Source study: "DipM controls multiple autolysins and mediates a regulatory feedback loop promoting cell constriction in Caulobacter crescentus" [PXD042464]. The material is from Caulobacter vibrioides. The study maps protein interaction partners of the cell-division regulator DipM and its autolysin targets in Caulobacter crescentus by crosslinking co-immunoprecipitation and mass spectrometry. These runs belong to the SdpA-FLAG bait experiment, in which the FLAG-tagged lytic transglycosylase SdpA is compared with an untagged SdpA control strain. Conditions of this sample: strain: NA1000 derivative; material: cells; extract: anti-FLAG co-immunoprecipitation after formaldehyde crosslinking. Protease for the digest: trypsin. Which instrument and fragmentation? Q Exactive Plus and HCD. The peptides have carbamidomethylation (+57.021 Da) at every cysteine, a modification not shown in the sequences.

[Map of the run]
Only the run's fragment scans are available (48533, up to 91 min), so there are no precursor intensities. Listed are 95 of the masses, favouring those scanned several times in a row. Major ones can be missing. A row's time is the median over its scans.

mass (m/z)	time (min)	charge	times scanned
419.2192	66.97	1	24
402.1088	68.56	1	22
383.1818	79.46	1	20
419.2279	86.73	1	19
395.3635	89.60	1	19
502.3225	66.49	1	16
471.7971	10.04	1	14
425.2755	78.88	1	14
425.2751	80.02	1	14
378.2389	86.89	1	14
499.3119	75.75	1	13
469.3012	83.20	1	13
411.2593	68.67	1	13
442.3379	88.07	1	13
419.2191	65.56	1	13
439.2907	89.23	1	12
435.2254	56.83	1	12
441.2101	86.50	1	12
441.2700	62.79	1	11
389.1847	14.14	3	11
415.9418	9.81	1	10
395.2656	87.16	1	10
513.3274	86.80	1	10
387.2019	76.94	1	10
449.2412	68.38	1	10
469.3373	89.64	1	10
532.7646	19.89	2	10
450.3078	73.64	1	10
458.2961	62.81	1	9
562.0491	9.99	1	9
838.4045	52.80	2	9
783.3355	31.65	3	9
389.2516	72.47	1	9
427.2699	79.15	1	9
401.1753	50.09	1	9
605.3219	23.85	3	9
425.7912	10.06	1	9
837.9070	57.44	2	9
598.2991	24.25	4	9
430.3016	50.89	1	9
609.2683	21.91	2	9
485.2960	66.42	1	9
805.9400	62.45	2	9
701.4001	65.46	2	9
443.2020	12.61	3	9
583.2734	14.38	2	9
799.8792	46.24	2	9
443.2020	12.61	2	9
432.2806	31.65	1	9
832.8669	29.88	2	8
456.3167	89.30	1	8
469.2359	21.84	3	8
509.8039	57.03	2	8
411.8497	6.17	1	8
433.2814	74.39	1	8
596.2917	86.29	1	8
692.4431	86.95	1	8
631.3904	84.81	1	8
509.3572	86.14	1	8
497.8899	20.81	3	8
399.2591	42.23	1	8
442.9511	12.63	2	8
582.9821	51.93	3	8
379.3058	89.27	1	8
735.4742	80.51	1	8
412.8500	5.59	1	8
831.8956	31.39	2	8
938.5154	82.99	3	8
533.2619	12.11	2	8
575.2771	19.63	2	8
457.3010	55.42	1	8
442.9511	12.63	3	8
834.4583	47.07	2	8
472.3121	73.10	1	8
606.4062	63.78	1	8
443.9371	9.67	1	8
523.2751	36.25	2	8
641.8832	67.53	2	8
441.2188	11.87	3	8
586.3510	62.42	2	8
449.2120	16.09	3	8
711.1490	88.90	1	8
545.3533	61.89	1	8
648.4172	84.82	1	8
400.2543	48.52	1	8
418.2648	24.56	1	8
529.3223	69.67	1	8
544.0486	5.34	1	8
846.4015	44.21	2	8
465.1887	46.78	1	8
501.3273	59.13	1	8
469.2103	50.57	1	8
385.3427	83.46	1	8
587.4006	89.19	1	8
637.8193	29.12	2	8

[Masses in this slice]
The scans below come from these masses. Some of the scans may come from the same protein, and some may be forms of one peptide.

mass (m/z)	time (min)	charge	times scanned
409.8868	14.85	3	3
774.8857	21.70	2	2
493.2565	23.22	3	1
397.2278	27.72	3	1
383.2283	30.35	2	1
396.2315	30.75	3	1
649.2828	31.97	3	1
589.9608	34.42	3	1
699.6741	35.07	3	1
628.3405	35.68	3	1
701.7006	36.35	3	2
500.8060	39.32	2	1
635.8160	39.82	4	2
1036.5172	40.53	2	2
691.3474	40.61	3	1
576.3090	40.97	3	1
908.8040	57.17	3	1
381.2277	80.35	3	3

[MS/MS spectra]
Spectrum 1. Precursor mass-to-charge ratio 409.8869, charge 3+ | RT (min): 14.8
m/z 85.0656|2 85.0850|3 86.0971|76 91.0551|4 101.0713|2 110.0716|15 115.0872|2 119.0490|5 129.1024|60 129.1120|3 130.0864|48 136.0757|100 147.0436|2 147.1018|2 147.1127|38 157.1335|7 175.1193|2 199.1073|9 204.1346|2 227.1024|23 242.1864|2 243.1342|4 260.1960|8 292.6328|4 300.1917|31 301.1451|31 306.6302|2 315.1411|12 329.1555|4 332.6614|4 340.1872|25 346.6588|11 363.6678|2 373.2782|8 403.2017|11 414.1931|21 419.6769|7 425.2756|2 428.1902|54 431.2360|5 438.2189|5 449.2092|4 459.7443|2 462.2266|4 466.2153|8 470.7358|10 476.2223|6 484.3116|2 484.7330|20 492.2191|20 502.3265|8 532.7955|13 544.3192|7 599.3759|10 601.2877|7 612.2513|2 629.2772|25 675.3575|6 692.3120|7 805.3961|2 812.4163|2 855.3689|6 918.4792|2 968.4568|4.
Proposed sequence: YGDRHPELLK
Reliability: 99%
Marked peaks:
immonium L/I	86.10
immonium H	110.07
y1-18	129.10
immonium R	129.11
y1-17	130.09
immonium Y	136.08
y1	147.11
int PE-28	199.11
int PE	227.10
y2-18	242.19
int EL	243.13
y2	260.20
y5^2	300.19
b5-17^2	306.63
b5^2	315.14
int GDR	329.16
int PEL	340.19
b6^2	363.67
y3	373.28
b7-17^2	419.68
b7^2	428.19
int GDRH	466.22
b8-17^2	476.22
y4-18	484.31
b8^2	484.73
b4	492.22
y4	502.33
y9^2	532.80
y5	599.38
a5	601.29
b5-17	612.25
b5	629.28
b7	855.37
b8	968.46

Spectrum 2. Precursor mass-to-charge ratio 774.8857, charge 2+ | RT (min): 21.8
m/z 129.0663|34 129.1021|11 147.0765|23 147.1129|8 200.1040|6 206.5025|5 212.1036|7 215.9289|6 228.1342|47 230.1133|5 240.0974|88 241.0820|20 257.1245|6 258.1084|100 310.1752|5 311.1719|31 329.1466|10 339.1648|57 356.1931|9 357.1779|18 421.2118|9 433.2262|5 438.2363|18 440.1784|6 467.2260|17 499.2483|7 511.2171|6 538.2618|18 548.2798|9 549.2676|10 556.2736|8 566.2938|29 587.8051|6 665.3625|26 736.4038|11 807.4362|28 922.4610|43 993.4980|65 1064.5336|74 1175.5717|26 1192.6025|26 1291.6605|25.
Proposed sequence: EQVQAADAAVQQYK
Reliability: 99%
Marked peaks:
y1-18	129.10
y1	147.11
int QA	200.10
int QV	228.13
a2	230.11
b2-18	240.10
b2-17	241.08
int QQ	257.12
b2	258.11
y2	310.18
int AADA	329.15
b3-18	339.16
int QVQ	356.19
b3	357.18
y3-17	421.21
y3	438.24
b4-18	467.23
b5-18	538.26
y4-18	548.28
y4-17	549.27
b5	556.27
y4	566.29
y11-18^2	587.81
y5	665.36
y6	736.40
y7	807.44
y8	922.46
y9	993.50
y10	1064.53
y11-17	1175.57
y11	1192.60
y12	1291.66

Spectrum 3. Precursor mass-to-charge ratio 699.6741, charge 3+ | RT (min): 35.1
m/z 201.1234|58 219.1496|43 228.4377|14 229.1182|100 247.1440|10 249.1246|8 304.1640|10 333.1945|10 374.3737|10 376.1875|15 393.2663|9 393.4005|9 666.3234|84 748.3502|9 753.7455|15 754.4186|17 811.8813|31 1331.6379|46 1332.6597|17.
Proposed sequence: VEFVGAYPSYDEAHKAWK
Reliability: 90%
Marked peaks:
a2	201.12
int FV-28	219.15
b2	229.12
int FV	247.14
int FVG	304.16
y2	333.19
b3	376.19
y11^2	666.32
y14^2	811.88
y11	1331.64

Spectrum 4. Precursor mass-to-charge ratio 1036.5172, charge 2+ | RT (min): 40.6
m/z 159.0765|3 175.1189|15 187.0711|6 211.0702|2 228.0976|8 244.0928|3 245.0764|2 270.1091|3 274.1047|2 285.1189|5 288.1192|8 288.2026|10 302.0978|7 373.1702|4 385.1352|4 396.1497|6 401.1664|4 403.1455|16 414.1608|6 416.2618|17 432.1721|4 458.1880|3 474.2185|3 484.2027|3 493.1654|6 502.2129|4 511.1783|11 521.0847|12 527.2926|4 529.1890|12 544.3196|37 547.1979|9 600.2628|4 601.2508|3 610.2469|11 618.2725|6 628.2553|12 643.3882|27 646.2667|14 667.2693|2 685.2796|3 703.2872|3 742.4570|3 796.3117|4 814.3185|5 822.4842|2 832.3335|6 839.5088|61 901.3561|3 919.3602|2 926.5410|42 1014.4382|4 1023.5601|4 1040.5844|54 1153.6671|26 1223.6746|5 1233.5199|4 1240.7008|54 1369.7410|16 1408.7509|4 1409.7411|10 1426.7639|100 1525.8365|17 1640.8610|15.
Proposed sequence: GSTGEDVGESLNSPVVQQLR
Reliability: 99%
Marked peaks:
int TG	159.08
y1	175.12
int GE	187.07
b3-18	228.10
int ED	245.08
int TGE-18	270.11
int GES	274.10
b4-18	285.12
int TGE	288.12
y2	288.20
int GED	302.10
int VGES	373.17
int GEDV	401.17
int TGED	403.15
b5-18	414.16
y3	416.26
b5	432.17
y4-17	527.29
b6-18	529.19
y4	544.32
b6	547.20
a7	618.27
b7-18	628.26
y5	643.39
b7	646.27
b8-18	685.28
b8	703.29
y6	742.46
b9-18	814.32
y7-17	822.48
b9	832.33
y7	839.51
b10-18	901.36
b10	919.36
y8	926.54
b11-18	1014.44
y9-17	1023.56
y9	1040.58
y10	1153.67
y11-17	1223.67
b13	1233.52
y11	1240.70
y12	1369.74
y13-18	1408.75
y13-17	1409.74
y13	1426.76
y14	1525.84
y15	1640.86

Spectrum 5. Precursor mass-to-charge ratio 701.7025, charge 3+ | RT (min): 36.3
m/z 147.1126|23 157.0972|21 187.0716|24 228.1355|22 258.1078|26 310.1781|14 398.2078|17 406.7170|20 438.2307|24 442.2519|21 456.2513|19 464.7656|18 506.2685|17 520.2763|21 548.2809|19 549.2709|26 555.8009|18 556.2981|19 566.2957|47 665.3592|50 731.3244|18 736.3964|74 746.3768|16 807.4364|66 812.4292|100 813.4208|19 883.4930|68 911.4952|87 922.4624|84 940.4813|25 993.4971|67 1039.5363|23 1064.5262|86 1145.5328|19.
Compared with scan 2, this peptide measures about 554.33 Da heavier. Recurring here: that scan's y3, y4, y5, y6, y7, y8, y9 and y10. Moved by the same mass: that scan's b2 to 812.43 (b7 here), b3 to 911.50 (b8 here).
Proposed sequence: VGELREQVQAADAAVQQYK
Reliability: 99%
Marked peaks:
y1	147.11
b2	157.10
int GE	187.07
int QV	228.14
int EQ	258.11
y2	310.18
b7-17^2	398.21
b7^2	406.72
y3	438.23
b8^2	456.25
b9^2	520.28
y4-18	548.28
y4-17	549.27
b10^2	555.80
b10^2 M+1	556.30
y4	566.30
y5	665.36
y6	736.40
y7	807.44
b7	812.43
b8	911.50
y8	922.46
y9	993.50
b9	1039.54
y10	1064.53

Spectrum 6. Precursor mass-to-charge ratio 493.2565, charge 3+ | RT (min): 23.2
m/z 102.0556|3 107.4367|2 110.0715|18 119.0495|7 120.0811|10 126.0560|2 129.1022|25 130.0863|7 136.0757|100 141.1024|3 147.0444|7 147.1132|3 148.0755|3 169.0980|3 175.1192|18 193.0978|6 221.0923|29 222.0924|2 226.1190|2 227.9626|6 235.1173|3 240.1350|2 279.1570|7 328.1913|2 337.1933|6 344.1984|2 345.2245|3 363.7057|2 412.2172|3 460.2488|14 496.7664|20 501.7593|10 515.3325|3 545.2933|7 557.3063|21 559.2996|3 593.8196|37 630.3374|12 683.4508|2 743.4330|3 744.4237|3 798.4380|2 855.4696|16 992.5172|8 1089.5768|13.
Proposed sequence: YGAPPHGGLAPGIDR
Reliability: 99%
Marked peaks:
immonium H	110.07
immonium Y	136.08
int AP-28	141.10
int AP	169.10
y1	175.12
a2	193.10
b2	221.09
int GAP	226.12
int PH	235.12
y5^2	279.16
y4	460.25
y10^2	496.77
y11^2	545.29
y5	557.31
int PPHGGL	559.30
y12^2	593.82
y8	798.44
y9	855.47
y10	992.52
y11	1089.58

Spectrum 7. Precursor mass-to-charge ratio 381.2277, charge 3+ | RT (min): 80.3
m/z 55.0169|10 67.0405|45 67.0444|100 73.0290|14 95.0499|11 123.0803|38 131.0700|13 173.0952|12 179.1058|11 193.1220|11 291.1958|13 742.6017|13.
Proposed sequence: ISGSVLANPKR
Reliability: 60%
Next best: something unlisted [40%]
Marked peaks: none made

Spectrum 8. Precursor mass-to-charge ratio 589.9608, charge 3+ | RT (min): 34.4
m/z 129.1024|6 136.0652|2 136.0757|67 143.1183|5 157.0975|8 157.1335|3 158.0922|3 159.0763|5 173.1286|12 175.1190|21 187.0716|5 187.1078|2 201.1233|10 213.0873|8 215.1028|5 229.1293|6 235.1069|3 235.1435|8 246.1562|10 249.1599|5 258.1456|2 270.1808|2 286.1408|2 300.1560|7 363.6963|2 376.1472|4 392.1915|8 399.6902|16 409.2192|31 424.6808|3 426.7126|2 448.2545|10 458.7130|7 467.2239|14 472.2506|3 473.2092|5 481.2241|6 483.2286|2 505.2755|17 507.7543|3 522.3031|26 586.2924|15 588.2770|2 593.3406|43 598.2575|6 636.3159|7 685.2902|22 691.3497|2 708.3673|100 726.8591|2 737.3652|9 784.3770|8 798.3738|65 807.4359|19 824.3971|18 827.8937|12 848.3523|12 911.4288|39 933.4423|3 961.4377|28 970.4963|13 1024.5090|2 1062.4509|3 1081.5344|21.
Proposed sequence: LSDRNPDYVDALYAR
Reliability: 99%
Marked peaks:
immonium Y	136.08
y1-17	158.09
int DA-28	159.08
a2	173.13
y1	175.12
int DA	187.07
int VD-28	187.11
b2	201.12
int PD	213.09
int VD	215.10
y2-17	229.13
int YA	235.11
y2	246.16
int VDA	286.14
int DAL	300.16
int PDY	376.15
y3-17	392.19
b7^2	399.69
y3	409.22
b4	472.25
int SDRN	473.21
b8^2	481.22
int DRNP	483.23
y4-17	505.28
y4	522.30
b5	586.29
y5	593.34
y6	708.37
y12^2	726.86
y13^2	784.38
b7	798.37
y7	807.44
y14^2	827.89
a8	933.44
b8	961.44
y8	970.50
Apparently also in the isolation window: VGLSSTMGPGFK, 2+, precursor 590.81. Ions: b2 157.10, b3 270.18, y4 448.25, y6 636.32, y7 737.37, y8 824.40, y9 911.43, y10 1024.51, y11 1081.53

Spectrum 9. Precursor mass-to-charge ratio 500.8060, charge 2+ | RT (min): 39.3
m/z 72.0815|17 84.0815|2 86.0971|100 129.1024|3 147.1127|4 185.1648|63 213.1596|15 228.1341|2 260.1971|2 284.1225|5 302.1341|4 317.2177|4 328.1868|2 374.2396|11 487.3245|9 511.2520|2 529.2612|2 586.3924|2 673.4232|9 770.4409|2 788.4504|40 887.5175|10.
Proposed sequence: IVDSVLGGLK
Reliability: 99%
Marked peaks:
immonium V	72.08
immonium K-17	84.08
immonium L/I	86.10
y1-18	129.10
y1	147.11
a2	185.16
b2	213.16
int LGG	228.13
y2	260.20
int VDS-18	284.12
int VDS	302.13
y3	317.22
b3	328.19
y4	374.24
y5	487.32
y6	586.39
y7	673.42
y8-18	770.44
y8	788.45
y9	887.52

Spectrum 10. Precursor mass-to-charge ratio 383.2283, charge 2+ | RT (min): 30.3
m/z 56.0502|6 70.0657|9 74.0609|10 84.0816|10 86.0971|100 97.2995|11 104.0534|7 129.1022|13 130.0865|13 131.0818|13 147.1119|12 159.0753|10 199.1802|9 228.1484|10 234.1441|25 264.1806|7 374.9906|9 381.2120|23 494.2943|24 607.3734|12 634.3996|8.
Proposed sequence: ASILFSK
Reliability: 99%
Marked peaks:
immonium K-17	84.08
immonium L/I	86.10
y1-18	129.10
y1-17	130.09
a2	131.08
y1	147.11
b2	159.08
y2	234.14
y3	381.21
y4	494.29
y5	607.37

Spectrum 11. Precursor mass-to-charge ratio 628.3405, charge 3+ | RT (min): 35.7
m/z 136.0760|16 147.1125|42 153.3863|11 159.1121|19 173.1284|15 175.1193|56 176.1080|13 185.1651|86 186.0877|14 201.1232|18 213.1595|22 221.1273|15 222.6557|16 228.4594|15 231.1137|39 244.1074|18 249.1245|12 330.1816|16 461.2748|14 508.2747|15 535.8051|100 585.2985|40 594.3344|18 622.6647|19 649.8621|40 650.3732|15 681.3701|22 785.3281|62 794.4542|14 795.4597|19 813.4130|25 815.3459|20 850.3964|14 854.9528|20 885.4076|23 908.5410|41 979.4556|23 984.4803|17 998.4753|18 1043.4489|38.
Proposed sequence: RELADIDGQIQAEIRR
Reliability: 90%
Marked peaks:
y1	175.12
y3^2	222.66
y9^2	535.81
b5	585.30
precursor-17^3	622.66
y11^2	649.86
b7	813.41
b15^2	854.95

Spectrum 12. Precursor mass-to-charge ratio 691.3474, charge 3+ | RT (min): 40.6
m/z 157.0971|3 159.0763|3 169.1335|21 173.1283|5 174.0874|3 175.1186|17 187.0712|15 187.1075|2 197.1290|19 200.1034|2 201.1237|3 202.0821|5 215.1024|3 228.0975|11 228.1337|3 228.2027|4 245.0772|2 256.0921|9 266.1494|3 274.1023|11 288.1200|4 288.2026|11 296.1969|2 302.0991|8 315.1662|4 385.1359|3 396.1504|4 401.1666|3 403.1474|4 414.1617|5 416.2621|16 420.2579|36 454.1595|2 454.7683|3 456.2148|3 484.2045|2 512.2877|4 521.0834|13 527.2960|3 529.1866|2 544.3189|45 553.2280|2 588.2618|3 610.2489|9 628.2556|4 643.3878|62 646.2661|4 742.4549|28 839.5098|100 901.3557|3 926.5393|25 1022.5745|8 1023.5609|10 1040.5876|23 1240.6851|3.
The same neutral mass as scan 4, in a different charge state and at about the same time. Recurring here: scan 4's y2, y3, y4, y5, y6, y7, y8 and y9.
Proposed sequence: GSTGEDVGESLNSPVVQQLR
Reliability: 99%
Marked peaks:
int VG	157.10
int TG	159.08
int PV-28	169.13
int SL-28	173.13
int NS-28	174.09
y1	175.12
int GE	187.07
int DV-28	187.11
int PV	197.13
int SL	201.12
int NS	202.08
int DV	215.10
b3-18	228.10
int LN	228.13
int ED	245.08
int GES-18	256.09
int GES	274.10
int TGE	288.12
y2	288.20
int PVV	296.20
int GED	302.10
int SLN	315.17
int GEDV	401.17
int TGED	403.15
b5-18	414.16
y3	416.26
y7^2	420.26
y8-18^2	454.77
y4-17	527.30
b6-18	529.19
y4	544.32
b7-18	628.26
y5	643.39
b7	646.27
y6	742.45
y7	839.51
b10-18	901.36
y8	926.54
y9-18	1022.57
y9-17	1023.56
y9	1040.59

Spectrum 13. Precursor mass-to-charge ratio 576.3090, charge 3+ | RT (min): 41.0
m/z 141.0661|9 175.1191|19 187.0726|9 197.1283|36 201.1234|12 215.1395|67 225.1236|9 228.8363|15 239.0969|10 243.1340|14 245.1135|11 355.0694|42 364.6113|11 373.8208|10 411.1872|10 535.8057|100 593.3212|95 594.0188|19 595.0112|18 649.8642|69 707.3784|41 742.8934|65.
Against scan 11, this peptide measures about 156.09 Da lighter. The peaks in common include scan 11's y1, y9^2 and y11^2.
Proposed sequence: ELADIDGQIQAEIRR
Reliability: 90%
Marked peaks:
y1	175.12
int AD	187.07
a2	215.14
b2-18	225.12
b2	243.13
b4-18	411.19
y9^2	535.81
y10^2	593.32
y11^2	649.86
y12^2	707.38
y13^2	742.89

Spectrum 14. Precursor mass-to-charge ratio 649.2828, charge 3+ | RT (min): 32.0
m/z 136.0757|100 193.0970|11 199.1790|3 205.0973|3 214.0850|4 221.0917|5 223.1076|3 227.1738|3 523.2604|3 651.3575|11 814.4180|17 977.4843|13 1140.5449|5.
Proposed sequence: YGYGDSYYYYANYRK
Reliability: 90%
Marked peaks:
immonium Y	136.08
a2	193.10
b2	221.09
y5	651.36
y6	814.42
y7	977.48
y8	1140.54

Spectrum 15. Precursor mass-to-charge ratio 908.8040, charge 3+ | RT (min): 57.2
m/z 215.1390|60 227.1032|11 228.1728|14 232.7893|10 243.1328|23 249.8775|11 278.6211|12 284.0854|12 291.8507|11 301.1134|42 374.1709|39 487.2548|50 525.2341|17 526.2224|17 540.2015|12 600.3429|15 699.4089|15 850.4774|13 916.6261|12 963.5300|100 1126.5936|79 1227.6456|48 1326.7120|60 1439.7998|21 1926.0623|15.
Proposed sequence: EIANDAGQPEFLIVTPGVRPEWSAK
Reliability: 90%
Marked peaks:
a2	215.14
int PE	227.10
b2	243.13
int AND	301.11
int PEF	374.17
int PEFL	487.25
b5-18	525.23
int PEFLIV	699.41
y15^2	850.48
y17^2	963.53
y10	1126.59
y11	1227.65
y12	1326.71
y13	1439.80
y17	1926.06

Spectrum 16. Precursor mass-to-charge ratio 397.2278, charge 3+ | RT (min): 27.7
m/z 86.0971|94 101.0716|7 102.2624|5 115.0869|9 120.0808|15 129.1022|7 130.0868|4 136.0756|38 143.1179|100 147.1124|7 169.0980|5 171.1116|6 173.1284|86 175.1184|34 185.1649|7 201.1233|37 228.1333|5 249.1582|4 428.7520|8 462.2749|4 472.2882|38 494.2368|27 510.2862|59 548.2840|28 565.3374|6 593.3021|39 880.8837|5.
Proposed sequence: GIYLRDPSIR
Reliability: 90%
Marked peaks:
immonium L/I	86.10
immonium Y	136.08
a2	143.12
b2	171.11
int SI-28	173.13
y1	175.12
int SI	201.12
y4-17^2	228.13
y7^2	428.75
y4	472.29
y8^2	510.29
int YLRD	548.28

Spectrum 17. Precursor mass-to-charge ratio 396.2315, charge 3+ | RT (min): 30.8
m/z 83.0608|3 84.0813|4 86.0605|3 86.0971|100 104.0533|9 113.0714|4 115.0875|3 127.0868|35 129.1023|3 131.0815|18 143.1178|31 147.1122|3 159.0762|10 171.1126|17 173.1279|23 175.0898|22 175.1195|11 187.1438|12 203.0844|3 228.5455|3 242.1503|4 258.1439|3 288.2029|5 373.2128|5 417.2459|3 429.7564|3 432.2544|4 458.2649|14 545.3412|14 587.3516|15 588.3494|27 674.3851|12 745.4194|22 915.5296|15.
Proposed sequence: ASIGLAELERK
Reliability: 99%
Marked peaks:
immonium K-17	84.08
immonium L/I	86.10
y1-18	129.10
a2	131.08
int IG-28	143.12
y1	147.11
b2	159.08
int IG	171.11
int GLA	242.15
int SIG	258.14
y6^2	373.21
y7^2	429.76
y3	432.25
y8^2	458.26
y4	545.34
y5	674.39
y6	745.42
y8	915.53

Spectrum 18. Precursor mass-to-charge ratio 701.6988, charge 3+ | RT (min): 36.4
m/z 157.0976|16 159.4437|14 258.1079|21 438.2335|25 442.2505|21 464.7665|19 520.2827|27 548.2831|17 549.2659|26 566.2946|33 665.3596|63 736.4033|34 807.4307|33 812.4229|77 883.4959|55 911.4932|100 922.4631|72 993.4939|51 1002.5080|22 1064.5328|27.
Same precursor as scan 5 and at about the same time. Recurring here: scan 5's y3, y4, y5, y6, y7, y8, y9 and y10.
Proposed sequence: VGELREQVQAADAAVQQYK
Reliability: 99%
Marked peaks:
b2	157.10
int EQ	258.11
y3	438.23
b9^2	520.28
y4-18	548.28
y4-17	549.27
y4	566.29
y5	665.36
y6	736.40
y7	807.43
b7	812.42
a8	883.50
b8	911.49
y8	922.46
y9	993.49
y18^2	1002.51
y10	1064.53

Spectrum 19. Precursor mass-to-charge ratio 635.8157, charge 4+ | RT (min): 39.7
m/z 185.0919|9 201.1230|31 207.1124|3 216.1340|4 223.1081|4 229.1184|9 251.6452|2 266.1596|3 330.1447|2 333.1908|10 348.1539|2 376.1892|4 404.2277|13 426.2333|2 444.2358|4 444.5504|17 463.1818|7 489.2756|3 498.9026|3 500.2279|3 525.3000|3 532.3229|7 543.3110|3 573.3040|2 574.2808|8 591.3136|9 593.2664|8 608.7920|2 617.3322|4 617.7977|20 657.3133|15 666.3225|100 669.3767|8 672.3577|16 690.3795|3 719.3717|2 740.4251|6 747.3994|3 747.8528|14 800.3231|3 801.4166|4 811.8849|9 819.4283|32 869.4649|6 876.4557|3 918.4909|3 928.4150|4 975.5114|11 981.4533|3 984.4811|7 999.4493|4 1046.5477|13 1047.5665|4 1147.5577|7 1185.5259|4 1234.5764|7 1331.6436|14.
Against scan 3, this peptide measures about 443.23 Da heavier. Recurring here: scan 3's y2, y11, y11^2 and y14^2. Shifted by that mass: scan 3's b2 to 672.36 (b6 here), b3 to 819.43 (b7 here).
Proposed sequence: DLSKVEFVGAYPSYDEAHKAWK
Reliability: 99%
Marked peaks:
int PS	185.09
a2	201.12
int SK	216.13
b2	229.12
int HK	266.16
int YPS-18	330.14
y2	333.19
int YPS	348.15
int VEF	376.19
y3	404.23
b4-18	426.23
y11^3	444.55
int PSYD	463.18
y12^3	498.90
b5-18	525.30
y4	532.32
b5	543.31
y9^2	574.28
y10-18^2	608.79
y10^2	617.80
y11-18^2	657.31
y11^2	666.32
y5	669.38
b6	672.36
y6	740.43
y12^2	747.85
b7-18	801.42
y14^2	811.88
b7	819.43
y7	869.46
b8	918.49
b9	975.51
y8	984.48
b10	1046.55
y9	1147.56
y10	1234.58
y11	1331.64

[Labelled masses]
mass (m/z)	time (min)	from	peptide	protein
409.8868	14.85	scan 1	YGDRHPELLK	non-specific protein-tyrosine kinase (A0A0H3C4L4)
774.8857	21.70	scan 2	EQVQAADAAVQQYK	non-specific protein-tyrosine kinase (A0A0H3C4L4)
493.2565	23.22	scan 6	YGAPPHGGLAPGIDR	aspS
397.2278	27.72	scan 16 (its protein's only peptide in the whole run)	GIYLRDPSIR	protein-glutamate O-methyltransferase (A0A0H3CBZ1) (rests on one peptide)
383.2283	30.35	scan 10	ASILFSK	non-specific protein-tyrosine kinase (A0A0H3C4L4)
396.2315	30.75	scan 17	ASIGLAELERK	non-specific protein-tyrosine kinase (A0A0H3C4L4)
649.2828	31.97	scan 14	YGYGDSYYYYANYRK	non-specific protein-tyrosine kinase (A0A0H3C4L4)
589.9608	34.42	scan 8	LSDRNPDYVDALYAR	NADP-dependent malic enzyme (A0A0H3CFK2)
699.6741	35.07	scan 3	VEFVGAYPSYDEAHKAWK	Inositol monophosphatase (A0A0H3C6H7)
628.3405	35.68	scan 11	RELADIDGQIQAEIRR	non-specific protein-tyrosine kinase (A0A0H3C4L4)
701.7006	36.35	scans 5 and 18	VGELREQVQAADAAVQQYK	non-specific protein-tyrosine kinase (A0A0H3C4L4)
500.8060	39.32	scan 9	IVDSVLGGLK	non-specific protein-tyrosine kinase (A0A0H3C4L4)
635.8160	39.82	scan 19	DLSKVEFVGAYPSYDEAHKAWK	Inositol monophosphatase (A0A0H3C6H7)
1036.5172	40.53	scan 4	GSTGEDVGESLNSPVVQQLR	non-specific protein-tyrosine kinase (A0A0H3C4L4)
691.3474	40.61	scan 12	GSTGEDVGESLNSPVVQQLR	non-specific protein-tyrosine kinase (A0A0H3C4L4)
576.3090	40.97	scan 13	ELADIDGQIQAEIRR	non-specific protein-tyrosine kinase (A0A0H3C4L4)
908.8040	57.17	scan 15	EIANDAGQPEFLIVTPGVRPEWSAK	pyrF
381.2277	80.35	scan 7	ISGSVLANPKR (uncertain)	NADP-dependent malic enzyme (A0A0H3CFK2), if the peptide is right

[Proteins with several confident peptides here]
- Scans 1, 2, 4, 5, 9, 10, 11, 12, 13, 14, 17 and 18: 10 peptides of non-specific protein-tyrosine kinase (CCNA_00163, A0A0H3C4L4). These scans cover residues 158-167, 223-241, 290-309, 326-335, 338-353, 389-399, 531-537 and 721-735 of its 739 residues.
- Scans 3 and 19: 2 peptides of Inositol monophosphatase (CCNA_00309, A0A0H3C6H7). These scans cover residues 28-49 of its 77 residues.